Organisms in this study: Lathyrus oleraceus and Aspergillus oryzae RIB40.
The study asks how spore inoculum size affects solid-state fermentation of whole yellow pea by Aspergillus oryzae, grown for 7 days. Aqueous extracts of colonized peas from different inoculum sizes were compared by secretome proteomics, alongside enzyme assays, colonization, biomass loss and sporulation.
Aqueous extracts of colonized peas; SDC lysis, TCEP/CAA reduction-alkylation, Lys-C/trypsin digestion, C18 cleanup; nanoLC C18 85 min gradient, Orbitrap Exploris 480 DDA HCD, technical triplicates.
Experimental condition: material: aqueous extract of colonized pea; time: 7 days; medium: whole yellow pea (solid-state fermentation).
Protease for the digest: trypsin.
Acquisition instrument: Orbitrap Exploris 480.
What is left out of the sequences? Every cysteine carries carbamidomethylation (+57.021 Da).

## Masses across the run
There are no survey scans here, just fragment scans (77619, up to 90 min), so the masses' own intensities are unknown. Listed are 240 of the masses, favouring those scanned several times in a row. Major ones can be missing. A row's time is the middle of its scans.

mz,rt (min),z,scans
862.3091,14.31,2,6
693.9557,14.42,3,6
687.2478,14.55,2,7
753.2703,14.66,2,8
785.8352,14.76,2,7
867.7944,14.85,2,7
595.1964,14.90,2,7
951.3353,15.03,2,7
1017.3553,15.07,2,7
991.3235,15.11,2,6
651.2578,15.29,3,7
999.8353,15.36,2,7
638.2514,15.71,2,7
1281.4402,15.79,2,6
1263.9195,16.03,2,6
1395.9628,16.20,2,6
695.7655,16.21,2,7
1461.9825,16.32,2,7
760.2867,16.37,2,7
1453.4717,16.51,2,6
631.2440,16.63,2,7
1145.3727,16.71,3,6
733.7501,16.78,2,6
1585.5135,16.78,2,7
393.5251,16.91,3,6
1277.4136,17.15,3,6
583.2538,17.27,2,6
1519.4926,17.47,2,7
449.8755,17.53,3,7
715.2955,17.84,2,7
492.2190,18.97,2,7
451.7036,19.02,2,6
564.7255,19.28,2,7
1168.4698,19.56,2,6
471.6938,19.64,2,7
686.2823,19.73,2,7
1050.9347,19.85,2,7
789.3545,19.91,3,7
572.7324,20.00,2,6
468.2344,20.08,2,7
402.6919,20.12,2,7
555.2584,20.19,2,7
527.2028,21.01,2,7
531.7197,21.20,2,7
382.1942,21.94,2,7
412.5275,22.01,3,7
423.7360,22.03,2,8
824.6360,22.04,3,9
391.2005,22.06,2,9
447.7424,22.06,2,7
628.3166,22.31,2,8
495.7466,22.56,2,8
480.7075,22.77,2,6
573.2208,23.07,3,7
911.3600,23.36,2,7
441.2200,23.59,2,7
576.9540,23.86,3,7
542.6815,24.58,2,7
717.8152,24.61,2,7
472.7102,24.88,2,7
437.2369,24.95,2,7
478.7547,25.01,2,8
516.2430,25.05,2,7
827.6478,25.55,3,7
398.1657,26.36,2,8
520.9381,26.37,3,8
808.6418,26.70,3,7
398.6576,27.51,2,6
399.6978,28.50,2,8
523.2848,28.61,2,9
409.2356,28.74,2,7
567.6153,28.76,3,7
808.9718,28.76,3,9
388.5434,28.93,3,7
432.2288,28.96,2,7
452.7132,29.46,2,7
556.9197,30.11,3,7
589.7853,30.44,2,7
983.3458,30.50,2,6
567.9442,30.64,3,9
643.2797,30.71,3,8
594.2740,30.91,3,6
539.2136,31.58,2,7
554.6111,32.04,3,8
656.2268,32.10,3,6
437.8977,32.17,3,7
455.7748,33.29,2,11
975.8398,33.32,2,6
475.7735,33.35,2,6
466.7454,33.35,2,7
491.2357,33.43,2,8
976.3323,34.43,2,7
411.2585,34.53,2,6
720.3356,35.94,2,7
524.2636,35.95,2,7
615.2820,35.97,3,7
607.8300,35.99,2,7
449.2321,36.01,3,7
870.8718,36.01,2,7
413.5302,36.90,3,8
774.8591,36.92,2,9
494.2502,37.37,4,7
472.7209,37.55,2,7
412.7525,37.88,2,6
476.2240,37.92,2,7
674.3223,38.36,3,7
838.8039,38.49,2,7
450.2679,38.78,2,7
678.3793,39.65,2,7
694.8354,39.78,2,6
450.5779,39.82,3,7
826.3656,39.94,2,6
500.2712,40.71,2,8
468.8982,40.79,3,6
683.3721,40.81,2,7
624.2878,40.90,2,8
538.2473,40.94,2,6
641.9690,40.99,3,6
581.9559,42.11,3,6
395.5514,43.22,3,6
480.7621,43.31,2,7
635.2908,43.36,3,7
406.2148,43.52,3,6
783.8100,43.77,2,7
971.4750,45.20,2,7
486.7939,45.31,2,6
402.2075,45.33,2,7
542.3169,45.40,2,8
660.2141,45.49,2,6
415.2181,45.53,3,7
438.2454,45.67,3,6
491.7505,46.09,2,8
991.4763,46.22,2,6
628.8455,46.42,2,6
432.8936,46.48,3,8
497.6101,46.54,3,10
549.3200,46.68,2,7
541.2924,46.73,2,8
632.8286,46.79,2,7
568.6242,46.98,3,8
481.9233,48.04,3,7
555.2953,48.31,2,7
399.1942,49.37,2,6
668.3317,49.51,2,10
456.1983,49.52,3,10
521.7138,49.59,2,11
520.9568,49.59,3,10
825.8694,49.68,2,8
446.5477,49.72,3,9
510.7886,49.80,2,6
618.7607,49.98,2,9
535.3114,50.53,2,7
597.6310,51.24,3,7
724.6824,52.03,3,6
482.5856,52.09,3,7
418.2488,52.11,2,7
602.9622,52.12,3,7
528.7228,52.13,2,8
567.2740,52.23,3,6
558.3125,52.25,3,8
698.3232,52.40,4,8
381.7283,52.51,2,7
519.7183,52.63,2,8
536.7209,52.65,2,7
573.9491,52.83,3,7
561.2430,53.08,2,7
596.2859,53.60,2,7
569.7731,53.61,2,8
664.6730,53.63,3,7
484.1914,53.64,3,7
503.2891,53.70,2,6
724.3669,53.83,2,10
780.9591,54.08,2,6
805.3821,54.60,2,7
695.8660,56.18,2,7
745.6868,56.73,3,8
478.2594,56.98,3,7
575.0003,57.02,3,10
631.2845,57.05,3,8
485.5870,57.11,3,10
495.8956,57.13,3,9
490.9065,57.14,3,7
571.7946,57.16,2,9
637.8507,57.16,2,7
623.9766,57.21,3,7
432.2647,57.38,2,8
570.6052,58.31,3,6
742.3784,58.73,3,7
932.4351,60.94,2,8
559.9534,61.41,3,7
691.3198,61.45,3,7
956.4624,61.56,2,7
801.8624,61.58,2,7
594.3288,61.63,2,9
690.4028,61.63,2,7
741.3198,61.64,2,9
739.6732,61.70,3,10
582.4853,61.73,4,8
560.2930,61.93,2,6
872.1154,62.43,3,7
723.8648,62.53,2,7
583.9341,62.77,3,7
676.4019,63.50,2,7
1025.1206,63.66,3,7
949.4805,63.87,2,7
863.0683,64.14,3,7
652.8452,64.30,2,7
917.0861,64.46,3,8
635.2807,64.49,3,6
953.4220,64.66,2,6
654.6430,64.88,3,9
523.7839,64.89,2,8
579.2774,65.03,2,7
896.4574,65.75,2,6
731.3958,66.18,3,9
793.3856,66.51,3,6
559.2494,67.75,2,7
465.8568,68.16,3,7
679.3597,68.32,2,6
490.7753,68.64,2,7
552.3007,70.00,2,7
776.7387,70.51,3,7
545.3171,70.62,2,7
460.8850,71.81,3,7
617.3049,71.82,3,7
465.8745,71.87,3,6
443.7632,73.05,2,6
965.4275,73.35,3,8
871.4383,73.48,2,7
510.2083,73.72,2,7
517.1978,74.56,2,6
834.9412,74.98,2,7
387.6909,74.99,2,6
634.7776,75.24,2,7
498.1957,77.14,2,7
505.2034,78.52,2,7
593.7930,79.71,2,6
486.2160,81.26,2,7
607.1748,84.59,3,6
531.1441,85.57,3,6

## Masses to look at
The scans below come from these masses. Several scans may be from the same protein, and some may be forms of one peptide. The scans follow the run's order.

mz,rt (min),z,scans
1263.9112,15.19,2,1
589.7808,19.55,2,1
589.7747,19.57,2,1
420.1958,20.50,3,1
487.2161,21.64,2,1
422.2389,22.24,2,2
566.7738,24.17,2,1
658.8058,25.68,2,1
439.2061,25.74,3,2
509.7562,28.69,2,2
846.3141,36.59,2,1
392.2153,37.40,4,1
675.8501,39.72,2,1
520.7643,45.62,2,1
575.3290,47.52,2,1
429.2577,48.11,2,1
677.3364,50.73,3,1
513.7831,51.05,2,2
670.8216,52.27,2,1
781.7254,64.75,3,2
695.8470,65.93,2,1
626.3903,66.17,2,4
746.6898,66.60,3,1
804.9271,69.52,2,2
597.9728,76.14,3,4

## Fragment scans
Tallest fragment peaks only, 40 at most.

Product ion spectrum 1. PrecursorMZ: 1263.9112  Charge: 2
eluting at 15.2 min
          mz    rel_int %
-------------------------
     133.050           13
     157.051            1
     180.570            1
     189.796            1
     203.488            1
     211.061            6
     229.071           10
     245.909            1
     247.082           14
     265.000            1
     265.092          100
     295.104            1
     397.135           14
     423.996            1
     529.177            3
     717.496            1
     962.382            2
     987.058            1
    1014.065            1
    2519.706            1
Best match: unknown

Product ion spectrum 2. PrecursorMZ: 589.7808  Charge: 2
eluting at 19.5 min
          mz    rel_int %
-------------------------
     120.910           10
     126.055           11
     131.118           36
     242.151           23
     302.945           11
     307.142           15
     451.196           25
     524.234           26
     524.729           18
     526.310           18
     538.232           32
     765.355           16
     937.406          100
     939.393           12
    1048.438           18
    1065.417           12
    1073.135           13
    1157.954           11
Best match: IQGDNLSGSCK
Estimated confidence: fairly high, 90%
Explained peaks: 242.151 is b2; 307.142 is y2; 451.196 is y4; 524.234 is y10-18^2+; 524.729 is y10-17^2+; 538.232 is y5; 765.355 is y7; 937.406 is y9; 1048.438 is y10-17

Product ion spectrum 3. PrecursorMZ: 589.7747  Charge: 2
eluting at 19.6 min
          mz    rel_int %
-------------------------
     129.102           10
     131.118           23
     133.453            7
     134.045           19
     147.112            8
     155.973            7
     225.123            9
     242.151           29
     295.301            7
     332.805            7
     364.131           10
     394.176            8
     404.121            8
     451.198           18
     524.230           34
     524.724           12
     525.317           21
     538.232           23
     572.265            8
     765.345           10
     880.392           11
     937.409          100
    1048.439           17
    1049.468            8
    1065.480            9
The same precursor as scan 2 and at about the same time. Recurring here: that scan's b2, y4, y5 and y9.
Best match: IQGDNLSGSCK
Estimated confidence: high, 99%
Explained peaks: 129.102 is y1-18; 147.112 is y1; 225.123 is b2-17; 242.151 is b2; 394.176 is y3; 451.198 is y4; 524.230 is y10-18^2+; 524.724 is y10-17^2+; 538.232 is y5; 880.392 is y8; 937.409 is y9; 1048.439 is y10-17; 1065.480 is y10

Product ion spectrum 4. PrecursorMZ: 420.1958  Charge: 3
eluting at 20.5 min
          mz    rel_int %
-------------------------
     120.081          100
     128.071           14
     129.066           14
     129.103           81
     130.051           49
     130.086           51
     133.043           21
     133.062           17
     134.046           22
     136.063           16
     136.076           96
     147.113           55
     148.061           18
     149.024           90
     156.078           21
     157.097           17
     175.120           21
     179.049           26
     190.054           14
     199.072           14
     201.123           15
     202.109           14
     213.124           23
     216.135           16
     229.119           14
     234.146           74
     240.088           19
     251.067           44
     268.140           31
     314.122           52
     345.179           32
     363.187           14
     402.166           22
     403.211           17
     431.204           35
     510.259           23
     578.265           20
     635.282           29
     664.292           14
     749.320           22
Best match: ERYEGNFESK
Estimated confidence: high, 99%
Explained peaks: 120.081 is imm(F); 129.103 is y1-18; 130.086 is y1-17; 136.076 is imm(Y); 147.113 is y1; 216.135 is y2-18; 234.146 is y2; 268.140 is b2-18; 345.179 is y3-18; 363.187 is y3; 431.204 is b3-18; 510.259 is y4; 578.265 is b4; 635.282 is b5; 664.292 is y6-17; 749.320 is b6

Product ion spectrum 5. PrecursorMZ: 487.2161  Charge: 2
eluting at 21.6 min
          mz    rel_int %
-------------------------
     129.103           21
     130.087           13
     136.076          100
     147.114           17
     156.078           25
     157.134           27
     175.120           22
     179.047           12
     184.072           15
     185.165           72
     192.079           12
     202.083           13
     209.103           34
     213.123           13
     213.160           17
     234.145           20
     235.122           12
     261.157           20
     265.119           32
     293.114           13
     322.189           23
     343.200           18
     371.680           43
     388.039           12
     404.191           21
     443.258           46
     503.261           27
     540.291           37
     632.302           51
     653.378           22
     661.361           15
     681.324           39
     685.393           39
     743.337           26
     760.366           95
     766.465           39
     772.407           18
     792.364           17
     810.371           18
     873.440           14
Against scan 4, this peptide measures about 285.15 Da lighter. The peaks in common include scan 4's y1 and y2. Moved by the same mass: scan 4's b4 to 293.114 (b2 here).
Best match: YEGNFESK
Estimated confidence: fairly high, 95%
Explained peaks: 129.103 is y1-18; 130.087 is y1-17; 136.076 is imm(Y); 147.114 is y1; 234.145 is y2; 265.119 is a2; 293.114 is b2; 681.324 is y6; 792.364 is y7-18; 810.371 is y7

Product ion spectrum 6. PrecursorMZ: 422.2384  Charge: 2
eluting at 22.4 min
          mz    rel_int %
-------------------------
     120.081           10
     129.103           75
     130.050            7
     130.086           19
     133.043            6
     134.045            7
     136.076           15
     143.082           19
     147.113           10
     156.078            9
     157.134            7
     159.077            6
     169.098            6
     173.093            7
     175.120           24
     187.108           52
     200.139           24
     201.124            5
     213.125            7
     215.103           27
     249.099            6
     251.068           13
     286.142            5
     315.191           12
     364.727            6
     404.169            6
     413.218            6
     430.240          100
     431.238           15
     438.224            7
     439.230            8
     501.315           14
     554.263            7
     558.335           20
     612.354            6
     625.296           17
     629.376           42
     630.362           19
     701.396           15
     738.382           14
Best match: AAAEALAAR
Estimated confidence: medium, 80%
Explained peaks: 143.082 is b2; 175.120 is y1; 501.315 is y5; 612.354 is y6-18; 630.362 is y6; 701.396 is y7

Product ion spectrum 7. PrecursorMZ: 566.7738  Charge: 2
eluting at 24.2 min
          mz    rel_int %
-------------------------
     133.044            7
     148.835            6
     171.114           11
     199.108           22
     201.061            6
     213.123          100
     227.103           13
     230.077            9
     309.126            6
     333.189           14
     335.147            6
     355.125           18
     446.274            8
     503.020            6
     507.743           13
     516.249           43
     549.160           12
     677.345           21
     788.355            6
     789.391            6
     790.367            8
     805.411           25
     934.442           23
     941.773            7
Best match: TPEQCALASR
Estimated confidence: high, 99%
Explained peaks: 133.044 is imm(C(cam)); 171.114 is a2; 199.108 is b2; 227.103 is internal-PE; 333.189 is y3; 446.274 is y4; 507.743 is y9-17^2+; 516.249 is y9^2+; 677.345 is y6; 934.442 is y8

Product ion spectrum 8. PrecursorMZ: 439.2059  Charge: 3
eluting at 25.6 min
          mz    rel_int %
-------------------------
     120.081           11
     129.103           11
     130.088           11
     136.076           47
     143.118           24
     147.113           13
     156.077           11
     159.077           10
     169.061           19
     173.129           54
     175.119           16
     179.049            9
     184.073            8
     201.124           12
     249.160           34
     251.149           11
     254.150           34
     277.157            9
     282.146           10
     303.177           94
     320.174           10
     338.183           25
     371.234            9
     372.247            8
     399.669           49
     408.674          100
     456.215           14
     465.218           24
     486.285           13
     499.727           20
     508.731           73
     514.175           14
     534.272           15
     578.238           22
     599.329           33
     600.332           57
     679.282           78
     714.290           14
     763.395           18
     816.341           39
Best match: EGISIHTCDQR
Estimated confidence: high, 99%
Explained peaks: 159.077 is a2; 169.061 is b2-18; 173.129 is internal-IS-28; 175.119 is y1; 201.124 is internal-IS; 251.149 is internal-IH; 282.146 is b3-18; 303.177 is y2; 320.174 is internal-SIH-18; 338.183 is internal-SIH; 399.669 is y6-18^2+; 408.674 is y6^2+; 456.215 is y7-18^2+; 465.218 is y7^2+; 499.727 is y8-18^2+; 508.731 is y8^2+; 514.175 is internal-HTCD; 578.238 is y4; 679.282 is y5; 816.341 is y6

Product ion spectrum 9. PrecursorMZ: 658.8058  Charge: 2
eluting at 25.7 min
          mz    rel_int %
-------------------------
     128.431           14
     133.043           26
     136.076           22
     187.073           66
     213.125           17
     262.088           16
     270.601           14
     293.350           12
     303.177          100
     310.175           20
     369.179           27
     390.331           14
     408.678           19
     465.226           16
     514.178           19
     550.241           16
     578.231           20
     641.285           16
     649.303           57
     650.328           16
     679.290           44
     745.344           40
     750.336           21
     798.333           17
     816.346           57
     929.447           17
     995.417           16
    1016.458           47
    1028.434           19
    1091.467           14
Best match: EGISIHTCDQR as its M+1 isotope
Estimated confidence: high, 99%
Explained peaks: 133.043 is imm(C(cam)); 187.073 is b2; 262.088 is internal-TC; 303.177 is y2; 369.179 is b4-18; 408.678 is y6^2+; 465.226 is y7^2+; 514.178 is internal-HTCD; 578.231 is y4; 649.303 is p-18^2+; 679.290 is y5; 798.333 is y6-18; 816.346 is y6; 929.447 is y7; 995.417 is b9-18; 1016.458 is y8

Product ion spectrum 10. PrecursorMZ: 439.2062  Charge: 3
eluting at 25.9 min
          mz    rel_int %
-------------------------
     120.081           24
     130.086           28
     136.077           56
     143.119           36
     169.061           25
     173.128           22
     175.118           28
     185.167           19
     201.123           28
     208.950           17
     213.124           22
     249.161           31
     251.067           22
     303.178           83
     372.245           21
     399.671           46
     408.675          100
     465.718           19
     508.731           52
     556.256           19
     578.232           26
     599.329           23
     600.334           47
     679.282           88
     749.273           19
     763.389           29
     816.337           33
Same precursor as scan 8 and at about the same time. Recurring here: that scan's y1, y2, y4, y5, y6, y6^2+ and y8^2+.
Best match: EGISIHTCDQR
Estimated confidence: high, 99%
Explained peaks: 169.061 is b2-18; 173.128 is internal-IS-28; 175.118 is y1; 201.123 is internal-IS; 303.178 is y2; 399.671 is y6-18^2+; 408.675 is y6^2+; 508.731 is y8^2+; 578.232 is y4; 679.282 is y5; 816.337 is y6

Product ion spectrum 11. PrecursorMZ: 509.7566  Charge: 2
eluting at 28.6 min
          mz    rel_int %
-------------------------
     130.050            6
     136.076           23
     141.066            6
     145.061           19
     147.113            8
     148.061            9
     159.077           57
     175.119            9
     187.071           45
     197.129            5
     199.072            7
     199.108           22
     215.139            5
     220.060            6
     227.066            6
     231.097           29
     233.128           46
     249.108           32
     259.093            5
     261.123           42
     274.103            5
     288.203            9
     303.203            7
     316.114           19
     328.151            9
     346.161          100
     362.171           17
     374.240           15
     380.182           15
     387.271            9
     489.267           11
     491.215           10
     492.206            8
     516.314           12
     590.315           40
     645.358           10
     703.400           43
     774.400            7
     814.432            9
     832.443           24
Best match: DAELTDAGVK
Estimated confidence: high, 99%
Explained peaks: 147.113 is y1; 159.077 is a2; 187.071 is b2; 303.203 is y3; 316.114 is b3; 374.240 is y4; 489.267 is y5; 590.315 is y6; 703.400 is y7; 814.432 is y8-18; 832.443 is y8

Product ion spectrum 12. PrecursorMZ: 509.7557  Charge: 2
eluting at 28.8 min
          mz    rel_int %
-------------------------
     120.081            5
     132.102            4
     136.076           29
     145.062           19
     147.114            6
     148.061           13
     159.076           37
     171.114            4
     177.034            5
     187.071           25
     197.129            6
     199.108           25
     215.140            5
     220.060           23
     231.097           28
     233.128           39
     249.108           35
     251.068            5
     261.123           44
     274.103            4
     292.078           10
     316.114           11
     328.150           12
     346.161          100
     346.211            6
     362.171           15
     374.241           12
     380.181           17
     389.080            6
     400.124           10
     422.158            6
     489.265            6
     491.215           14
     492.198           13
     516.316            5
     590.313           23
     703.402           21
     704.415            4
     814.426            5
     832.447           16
Same precursor as scan 11 and at about the same time. The peaks in common include that scan's b2, b3, y1, y4, y5, y6, y7 and y8.
Best match: DAELTDAGVK
Estimated confidence: high, 99%
Explained peaks: 147.114 is y1; 159.076 is a2; 187.071 is b2; 316.114 is b3; 374.241 is y4; 489.265 is y5; 590.313 is y6; 703.402 is y7; 814.426 is y8-18; 832.447 is y8

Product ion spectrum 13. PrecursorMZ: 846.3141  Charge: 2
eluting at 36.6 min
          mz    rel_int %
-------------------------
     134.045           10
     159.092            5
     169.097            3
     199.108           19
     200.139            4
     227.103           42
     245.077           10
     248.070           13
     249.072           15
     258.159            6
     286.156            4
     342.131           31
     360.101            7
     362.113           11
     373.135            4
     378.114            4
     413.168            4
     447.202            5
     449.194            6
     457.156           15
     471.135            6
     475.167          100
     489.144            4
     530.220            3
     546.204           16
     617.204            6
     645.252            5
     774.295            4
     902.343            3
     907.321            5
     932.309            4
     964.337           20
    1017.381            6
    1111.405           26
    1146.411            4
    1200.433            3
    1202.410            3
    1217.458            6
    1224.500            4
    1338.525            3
Best match: WVDEDEQDEAPEDD
Estimated confidence: high, 99%
Explained peaks: 134.045 is y1; 159.092 is imm(W); 169.097 is internal-AP; 199.108 is internal-PE-28; 227.103 is internal-PE; 245.077 is internal-DE; 249.072 is y2; 258.159 is a2; 286.156 is b2; 342.131 is internal-PED; 360.101 is y3-18; 373.135 is internal-DEQ; 378.114 is y3; 413.168 is internal-DEAP; 457.156 is y4-18; 475.167 is y4; 489.144 is internal-DEDE; 530.220 is b4; 546.204 is y5; 645.252 is b5; 774.295 is b6; 1017.381 is b8; 1200.433 is b10-17; 1217.458 is b10

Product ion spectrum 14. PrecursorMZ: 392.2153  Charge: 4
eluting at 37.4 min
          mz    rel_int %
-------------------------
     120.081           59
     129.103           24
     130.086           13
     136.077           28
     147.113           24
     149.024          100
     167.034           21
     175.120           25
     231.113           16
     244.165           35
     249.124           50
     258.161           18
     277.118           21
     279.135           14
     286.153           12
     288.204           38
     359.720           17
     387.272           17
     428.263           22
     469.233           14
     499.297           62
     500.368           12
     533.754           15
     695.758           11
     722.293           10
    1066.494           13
Best match: VNHSDREVELVLR
Estimated confidence: high, 99%
Explained peaks: 175.120 is y1; 277.118 is b5^2+; 288.204 is y2; 387.272 is y3; 469.233 is b8^2+; 533.754 is b9^2+; 1066.494 is b9

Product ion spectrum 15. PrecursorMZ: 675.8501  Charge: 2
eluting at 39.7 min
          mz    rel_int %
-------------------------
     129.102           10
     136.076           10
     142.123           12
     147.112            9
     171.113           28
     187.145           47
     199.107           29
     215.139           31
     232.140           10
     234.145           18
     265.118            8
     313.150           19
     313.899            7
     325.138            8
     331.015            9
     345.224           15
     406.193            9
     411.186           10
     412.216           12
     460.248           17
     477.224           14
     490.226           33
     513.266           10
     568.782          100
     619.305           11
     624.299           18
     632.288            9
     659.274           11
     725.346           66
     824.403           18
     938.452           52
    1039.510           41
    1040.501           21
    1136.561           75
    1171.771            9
Best match: ITPTNVTFAGDSK
Estimated confidence: high, 99%
Explained peaks: 129.102 is y1-18; 147.112 is y1; 171.113 is internal-TP-28; 187.145 is a2; 199.107 is internal-TP; 215.139 is b2; 234.145 is y2; 313.150 is internal-PTN; 406.193 is y4; 412.216 is internal-PTNV; 477.224 is y5; 513.266 is internal-PTNVT; 568.782 is y11^2+; 619.305 is y12^2+; 624.299 is y6; 725.346 is y7; 824.403 is y8; 938.452 is y9; 1039.510 is y10; 1136.561 is y11

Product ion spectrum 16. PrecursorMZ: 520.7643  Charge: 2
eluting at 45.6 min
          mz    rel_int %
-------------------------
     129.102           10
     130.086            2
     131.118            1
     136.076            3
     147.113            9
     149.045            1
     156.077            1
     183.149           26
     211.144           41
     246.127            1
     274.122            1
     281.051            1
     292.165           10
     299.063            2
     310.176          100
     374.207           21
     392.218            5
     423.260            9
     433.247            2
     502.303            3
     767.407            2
Best match: LCIEGVGGVH
Estimated confidence: very low, 35%
Explained peaks: 156.077 is y1; 246.127 is a2; 274.122 is b2; 767.407 is y8

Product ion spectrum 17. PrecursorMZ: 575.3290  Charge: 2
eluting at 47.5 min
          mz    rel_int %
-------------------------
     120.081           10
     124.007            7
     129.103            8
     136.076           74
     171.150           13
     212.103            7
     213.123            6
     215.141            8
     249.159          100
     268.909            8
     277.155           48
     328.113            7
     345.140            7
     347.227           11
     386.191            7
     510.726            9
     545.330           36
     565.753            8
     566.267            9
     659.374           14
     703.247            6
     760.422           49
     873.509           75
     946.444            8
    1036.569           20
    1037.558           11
Best match: LYLTNPTLSK
Estimated confidence: high, 99%
Explained peaks: 129.103 is y1-18; 136.076 is imm(Y); 212.103 is internal-NP; 215.141 is internal-LT; 249.159 is a2; 277.155 is b2; 347.227 is y3; 545.330 is y5; 659.374 is y6; 760.422 is y7; 873.509 is y8; 1036.569 is y9

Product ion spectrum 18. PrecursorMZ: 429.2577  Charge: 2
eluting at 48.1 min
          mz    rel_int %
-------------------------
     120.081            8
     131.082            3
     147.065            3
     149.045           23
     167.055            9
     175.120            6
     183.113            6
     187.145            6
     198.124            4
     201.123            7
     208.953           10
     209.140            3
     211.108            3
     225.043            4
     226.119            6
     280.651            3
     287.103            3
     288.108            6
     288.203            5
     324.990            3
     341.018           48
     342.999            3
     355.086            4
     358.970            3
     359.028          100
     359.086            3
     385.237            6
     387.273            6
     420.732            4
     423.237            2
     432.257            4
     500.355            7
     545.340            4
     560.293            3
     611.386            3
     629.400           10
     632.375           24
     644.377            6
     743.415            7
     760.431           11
Compared with scan 14, this peptide measures about 708.33 Da lighter. The peaks in common include that scan's y1, y2 and y3.
Best match: EVELVLR
Estimated confidence: fairly high, 90%
Explained peaks: 175.120 is y1; 201.123 is a2; 211.108 is b2-18; 288.203 is y2; 387.273 is y3; 500.355 is y4; 611.386 is y5-18; 629.400 is y5

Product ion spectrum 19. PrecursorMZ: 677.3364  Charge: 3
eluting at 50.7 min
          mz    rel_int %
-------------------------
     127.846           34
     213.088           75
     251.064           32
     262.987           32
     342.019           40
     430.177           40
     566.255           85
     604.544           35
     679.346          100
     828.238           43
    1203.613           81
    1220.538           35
Best match: HALDEIM(+15.99)PDINTLSQTSK as its M+1 isotope
Estimated confidence: low, 60%
Explained peaks: 213.088 is internal-PD; 566.255 is b5; 679.346 is b6; 1203.613 is y11

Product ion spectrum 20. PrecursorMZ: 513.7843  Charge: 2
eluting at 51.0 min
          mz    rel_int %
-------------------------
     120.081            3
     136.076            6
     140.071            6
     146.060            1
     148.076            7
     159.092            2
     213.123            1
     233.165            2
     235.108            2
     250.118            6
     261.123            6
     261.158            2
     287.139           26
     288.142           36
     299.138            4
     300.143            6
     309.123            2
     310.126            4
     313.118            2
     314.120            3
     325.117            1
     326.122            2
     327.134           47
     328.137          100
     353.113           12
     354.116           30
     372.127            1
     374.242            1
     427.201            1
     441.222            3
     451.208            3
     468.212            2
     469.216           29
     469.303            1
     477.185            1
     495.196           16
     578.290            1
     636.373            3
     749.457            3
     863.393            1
Best match: NYLYVNIK
Estimated confidence: fairly high, 90%
Explained peaks: 136.076 is imm(Y); 250.118 is a2; 374.242 is y3; 636.373 is y5; 749.457 is y6

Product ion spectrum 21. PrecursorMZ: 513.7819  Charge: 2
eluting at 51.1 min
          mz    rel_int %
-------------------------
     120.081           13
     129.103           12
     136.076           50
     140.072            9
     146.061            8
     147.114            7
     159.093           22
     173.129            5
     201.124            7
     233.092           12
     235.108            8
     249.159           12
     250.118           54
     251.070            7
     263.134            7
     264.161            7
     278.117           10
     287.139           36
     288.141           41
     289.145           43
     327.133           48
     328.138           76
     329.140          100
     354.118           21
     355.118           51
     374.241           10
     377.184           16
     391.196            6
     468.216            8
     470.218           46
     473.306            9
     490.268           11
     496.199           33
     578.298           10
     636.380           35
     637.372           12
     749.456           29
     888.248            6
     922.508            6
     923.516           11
Same precursor as scan 20 and at about the same time. The peaks in common include scan 20's y3, y5 and y6.
Best match: NYLYVNIK
Estimated confidence: high, 99%
Explained peaks: 129.103 is y1-18; 136.076 is imm(Y); 147.114 is y1; 250.118 is a2; 278.117 is b2; 374.241 is y3; 377.184 is internal-YVN; 391.196 is b3; 473.306 is y4; 490.268 is internal-LYVN; 636.380 is y5; 749.456 is y6

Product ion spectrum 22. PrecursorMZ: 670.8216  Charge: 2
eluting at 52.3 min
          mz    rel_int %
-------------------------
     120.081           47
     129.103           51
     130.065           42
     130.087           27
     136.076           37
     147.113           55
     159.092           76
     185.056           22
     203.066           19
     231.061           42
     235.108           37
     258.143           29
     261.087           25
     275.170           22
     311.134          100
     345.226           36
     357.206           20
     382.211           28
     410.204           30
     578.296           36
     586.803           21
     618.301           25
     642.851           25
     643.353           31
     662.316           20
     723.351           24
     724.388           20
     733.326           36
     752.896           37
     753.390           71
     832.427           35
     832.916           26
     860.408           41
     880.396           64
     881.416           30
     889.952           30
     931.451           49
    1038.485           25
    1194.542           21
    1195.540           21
Best match: (-17.03)-QAQVAHDFWQK
Estimated confidence: high, 99%
Explained peaks: 120.081 is imm(F); 129.103 is y1-18; 130.087 is y1-17; 147.113 is y1; 159.092 is imm(W); 258.143 is y2-17; 275.170 is y2; 311.134 is b3; 382.211 is a4; 410.204 is b4; 618.301 is b6; 662.316 is p-17^2+; 723.351 is y5; 733.326 is b7; 860.408 is y6; 880.396 is b8; 931.451 is y7; 1194.542 is b10; 1195.540 is b10 iso1

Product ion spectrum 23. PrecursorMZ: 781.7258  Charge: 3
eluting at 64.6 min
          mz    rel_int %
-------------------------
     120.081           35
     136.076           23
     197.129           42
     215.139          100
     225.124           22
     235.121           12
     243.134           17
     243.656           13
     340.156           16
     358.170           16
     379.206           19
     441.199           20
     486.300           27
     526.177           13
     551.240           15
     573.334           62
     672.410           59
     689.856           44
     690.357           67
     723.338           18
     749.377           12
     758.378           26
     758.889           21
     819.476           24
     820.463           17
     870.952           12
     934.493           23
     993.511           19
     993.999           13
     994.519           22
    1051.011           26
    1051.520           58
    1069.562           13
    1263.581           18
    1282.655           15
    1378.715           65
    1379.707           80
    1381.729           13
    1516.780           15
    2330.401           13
Best match: ELDTQQIHPPDSYFVSPLTR
Estimated confidence: fairly high, 90%
Explained peaks: 120.081 is imm(F); 136.076 is imm(Y); 215.139 is a2; 225.124 is b2-18; 235.121 is internal-HP; 243.134 is b2; 243.656 is y4^2+; 340.156 is b3-18; 358.170 is internal-TQQ; 379.206 is internal-QIH; 441.199 is b4-18; 486.300 is y4; 573.334 is y5; 672.410 is y6; 689.856 is y12^2+; 690.357 is y12^2+ iso1; 749.377 is y13-18^2+; 758.378 is y13^2+; 819.476 is y7; 993.511 is y17^2+; 1051.011 is y18^2+; 1051.520 is y18^2+ iso1; 1069.562 is y9; 1378.715 is y12; 1379.707 is y12 iso1

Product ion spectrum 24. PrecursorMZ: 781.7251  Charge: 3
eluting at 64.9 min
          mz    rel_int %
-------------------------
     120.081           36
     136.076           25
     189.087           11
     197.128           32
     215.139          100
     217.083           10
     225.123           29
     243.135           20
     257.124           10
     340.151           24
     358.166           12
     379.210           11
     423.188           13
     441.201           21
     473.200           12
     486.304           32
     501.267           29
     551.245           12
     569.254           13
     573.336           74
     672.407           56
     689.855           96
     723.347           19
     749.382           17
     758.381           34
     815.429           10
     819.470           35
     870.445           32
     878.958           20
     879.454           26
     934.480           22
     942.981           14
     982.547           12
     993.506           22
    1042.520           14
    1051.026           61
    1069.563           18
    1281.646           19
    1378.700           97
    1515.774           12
Same precursor as scan 23 and at about the same time. Recurring here: scan 23's y6, y7, y9, y12, y12^2+, y13^2+, y17^2+ and y18^2+.
Best match: ELDTQQIHPPDSYFVSPLTR
Estimated confidence: high, 99%
Explained peaks: 120.081 is imm(F); 136.076 is imm(Y); 189.087 is internal-DT-28; 215.139 is a2; 217.083 is internal-DT; 225.123 is b2-18; 243.135 is b2; 257.124 is internal-QQ; 340.151 is b3-18; 358.166 is b3; 379.210 is internal-QIH; 441.201 is b4-18; 473.200 is internal-DTQQ; 486.304 is y4; 569.254 is b5-18; 573.336 is y5; 672.407 is y6; 689.855 is y12^2+; 749.382 is y13-18^2+; 758.381 is y13^2+; 819.470 is y7; 870.445 is y15-17^2+; 878.958 is y15^2+; 879.454 is y15^2+ iso1; 934.480 is y16-17^2+; 942.981 is y16^2+; 982.547 is y8; 993.506 is y17^2+; 1042.520 is y18-17^2+; 1051.026 is y18^2+; 1069.563 is y9; 1281.646 is y11; 1378.700 is y12; 1515.774 is y13

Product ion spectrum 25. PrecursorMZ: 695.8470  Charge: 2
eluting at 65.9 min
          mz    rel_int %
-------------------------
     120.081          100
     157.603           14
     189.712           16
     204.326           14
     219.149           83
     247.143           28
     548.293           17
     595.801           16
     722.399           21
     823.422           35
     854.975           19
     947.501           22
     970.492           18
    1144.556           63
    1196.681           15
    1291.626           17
Best match: VFSSFFQQCLK
Estimated confidence: high, 99%
Explained peaks: 120.081 is imm(F); 219.149 is a2; 247.143 is b2; 548.293 is y4; 823.422 is y6; 970.492 is y7; 1144.556 is y9; 1291.626 is y10

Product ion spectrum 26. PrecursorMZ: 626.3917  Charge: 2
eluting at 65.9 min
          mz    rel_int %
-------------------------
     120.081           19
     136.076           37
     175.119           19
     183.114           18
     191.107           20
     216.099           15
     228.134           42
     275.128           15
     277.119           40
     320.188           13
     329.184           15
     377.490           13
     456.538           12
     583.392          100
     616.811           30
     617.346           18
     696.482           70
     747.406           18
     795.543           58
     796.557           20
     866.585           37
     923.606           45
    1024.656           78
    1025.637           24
Best match: LNTGAVIPVLVR
Estimated confidence: high, 99%
Explained peaks: 175.119 is y1; 216.099 is internal-NT; 228.134 is b2; 329.184 is b3; 583.392 is y5; 696.482 is y6; 795.543 is y7; 866.585 is y8; 923.606 is y9; 1024.656 is y10

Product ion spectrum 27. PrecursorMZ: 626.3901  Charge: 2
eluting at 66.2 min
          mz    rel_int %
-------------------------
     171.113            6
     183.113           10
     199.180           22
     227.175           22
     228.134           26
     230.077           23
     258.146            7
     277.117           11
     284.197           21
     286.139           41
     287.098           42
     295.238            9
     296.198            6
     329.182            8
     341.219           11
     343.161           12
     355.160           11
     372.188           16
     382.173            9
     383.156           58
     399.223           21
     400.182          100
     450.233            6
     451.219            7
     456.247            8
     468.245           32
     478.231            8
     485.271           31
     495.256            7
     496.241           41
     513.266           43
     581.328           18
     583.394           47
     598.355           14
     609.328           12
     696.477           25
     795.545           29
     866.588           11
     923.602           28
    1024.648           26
Same precursor as scan 26 and at about the same time. The peaks in common include that scan's b2, b3, y5, y6, y7, y8, y9 and y10.
Best match: LNTGAVIPVLVR
Estimated confidence: high, 99%
Explained peaks: 228.134 is b2; 284.197 is internal-AVI; 329.182 is b3; 341.219 is internal-GAVI; 583.394 is y5; 696.477 is y6; 795.545 is y7; 866.588 is y8; 923.602 is y9; 1024.648 is y10

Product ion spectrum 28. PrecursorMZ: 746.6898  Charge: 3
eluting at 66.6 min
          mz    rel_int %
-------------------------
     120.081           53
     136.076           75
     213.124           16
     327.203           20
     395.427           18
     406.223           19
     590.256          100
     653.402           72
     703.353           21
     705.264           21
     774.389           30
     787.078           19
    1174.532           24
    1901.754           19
Best match: VGSLLAAGM(+15.99)AGDDAAFAIPCADK as its M+1 isotope
Estimated confidence: low, 60%
Explained peaks: 120.081 is imm(F); 590.256 is y5; 703.353 is y6; 774.389 is y7; 1174.532 is b13

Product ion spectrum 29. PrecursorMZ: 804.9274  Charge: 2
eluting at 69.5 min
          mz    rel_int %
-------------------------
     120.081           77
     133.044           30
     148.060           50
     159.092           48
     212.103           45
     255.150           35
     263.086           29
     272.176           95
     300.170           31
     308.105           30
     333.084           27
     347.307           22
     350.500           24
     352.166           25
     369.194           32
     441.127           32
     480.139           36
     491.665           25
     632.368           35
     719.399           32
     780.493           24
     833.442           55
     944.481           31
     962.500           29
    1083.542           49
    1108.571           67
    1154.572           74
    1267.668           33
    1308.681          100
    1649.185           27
Best match: WLSIFQNSPTTSVK as its M+1 isotope
Estimated confidence: fairly high, 90%
Explained peaks: 120.081 is imm(F); 159.092 is imm(W); 272.176 is a2; 300.170 is b2; 369.194 is b3-18; 632.368 is y6; 719.399 is y7; 833.442 is y8; 944.481 is y9-17; 1108.571 is y10; 1308.681 is y12

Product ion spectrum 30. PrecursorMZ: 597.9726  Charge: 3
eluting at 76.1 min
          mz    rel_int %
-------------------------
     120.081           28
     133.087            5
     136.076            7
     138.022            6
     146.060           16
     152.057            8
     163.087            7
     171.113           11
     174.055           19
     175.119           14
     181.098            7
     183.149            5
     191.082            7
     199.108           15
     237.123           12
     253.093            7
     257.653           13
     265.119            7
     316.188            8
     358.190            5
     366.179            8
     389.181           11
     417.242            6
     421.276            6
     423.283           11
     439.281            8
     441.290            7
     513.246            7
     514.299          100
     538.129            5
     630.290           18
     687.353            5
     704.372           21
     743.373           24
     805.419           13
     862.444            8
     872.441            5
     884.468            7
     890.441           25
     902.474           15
Best match: TYIHDLFPTW(+3.99)PIER
Estimated confidence: fairly high, 90%
Explained peaks: 120.081 is imm(F); 136.076 is imm(Y); 171.113 is internal-PT-28; 175.119 is y1; 181.098 is internal-PT-18; 199.108 is internal-PT; 237.123 is a2; 253.093 is internal-HD; 257.653 is y4^2+; 265.119 is b2; 366.179 is internal-IHD; 389.181 is internal-PTW(+3.99); 417.242 is y3; 513.246 is internal-HDLF; 514.299 is y4; 630.290 is b5; 687.353 is y5-17; 704.372 is y5; 743.373 is b6; 805.419 is y6; 862.444 is a7; 884.468 is y7-18; 890.441 is b7; 902.474 is y7

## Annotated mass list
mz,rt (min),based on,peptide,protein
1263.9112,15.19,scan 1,unknown,-
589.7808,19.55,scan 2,IQGDNLSGSCK,"DNA, SC005 (Q2USI8)"
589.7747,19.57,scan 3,IQGDNLSGSCK,"DNA, SC005 (Q2USI8)"
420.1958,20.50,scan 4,ERYEGNFESK,"DNA, SC003 (Q2UIZ4)"
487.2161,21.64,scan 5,YEGNFESK,"DNA, SC003 (Q2UIZ4)"
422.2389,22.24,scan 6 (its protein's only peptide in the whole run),AAAEALAAR (uncertain),"DNA, SC103 (Q2TYZ1), if the peptide is right (rests on one peptide)"
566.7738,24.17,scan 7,TPEQCALASR,"DNA, SC003 (Q2UIZ4)"
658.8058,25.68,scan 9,EGISIHTCDQR as its M+1 isotope,"DNA, SC038 (Q2U2Q2)"
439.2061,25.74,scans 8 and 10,EGISIHTCDQR,"DNA, SC038 (Q2U2Q2)"
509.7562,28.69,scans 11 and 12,DAELTDAGVK,"DNA, SC038 (Q2U2Q2)"
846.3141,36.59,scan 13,WVDEDEQDEAPEDD,"DNA, SC113 (Q2U5M9)"
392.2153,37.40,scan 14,VNHSDREVELVLR,"DNA, SC113 (Q2U5M9)"
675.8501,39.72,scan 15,ITPTNVTFAGDSK,"DNA, SC113 (Q2U5M9)"
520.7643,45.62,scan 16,LCIEGVGGVH (only a guess),"DNA, SC005 (Q2USI8), if the peptide is right"
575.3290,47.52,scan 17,LYLTNPTLSK,"DNA, SC005 (Q2USI8)"
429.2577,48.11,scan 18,EVELVLR,"DNA, SC113 (Q2U5M9)"
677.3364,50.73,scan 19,HALDEIM(+15.99)PDINTLSQTSK as its M+1 isotope (uncertain),"DNA, SC003 (Q2UIZ4), if the peptide is right"
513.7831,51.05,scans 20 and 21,NYLYVNIK,"DNA, SC113 (Q2U5M9)"
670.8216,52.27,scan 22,(-17.03)-QAQVAHDFWQK,"DNA, SC038 (Q2U2Q2)"
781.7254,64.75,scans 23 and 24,ELDTQQIHPPDSYFVSPLTR,"DNA, SC038 (Q2U2Q2)"
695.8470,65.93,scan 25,VFSSFFQQCLK,"DNA, SC003 (Q2UIZ4)"
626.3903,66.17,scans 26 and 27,LNTGAVIPVLVR,"DNA, SC038 (Q2U2Q2)"
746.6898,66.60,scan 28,VGSLLAAGM(+15.99)AGDDAAFAIPCADK as its M+1 isotope (uncertain),"DNA, SC003 (Q2UIZ4), if the peptide is right"
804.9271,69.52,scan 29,WLSIFQNSPTTSVK as its M+1 isotope,"DNA, SC005 (Q2USI8)"
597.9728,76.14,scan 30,TYIHDLFPTW(+3.99)PIER,"DNA, SC038 (Q2U2Q2)"

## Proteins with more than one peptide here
- Scans 2, 3, 17 and 29: 3 peptides of DNA, SC005 (AO090005000409, Q2USI8). These scans cover residues 239-248, 354-367 and 374-384 of its 415 residues. Scan 16 may belong here too.
- Scans 4, 5, 7 and 25: 4 peptides of DNA, SC003 (AO090003001417, Q2UIZ4). These scans cover residues 103-123 and 264-273 of its 369 residues. Scans 19 and 28 may belong here too.
- Scans 8, 9, 10, 11, 12, 22, 23, 24, 26, 27 and 30: 6 peptides of DNA, SC038 (AO090038000364, Q2U2Q2). These scans cover residues 27-67, 98-108, 112-125 and 189-200 of its 250 residues.
- Scans 13, 14, 15, 18, 20 and 21: 5 peptides of DNA, SC113 (AO090113000080, Q2U5M9). These scans cover residues 25-32, 45-57, 79-91 and 120-133 of its 212 residues.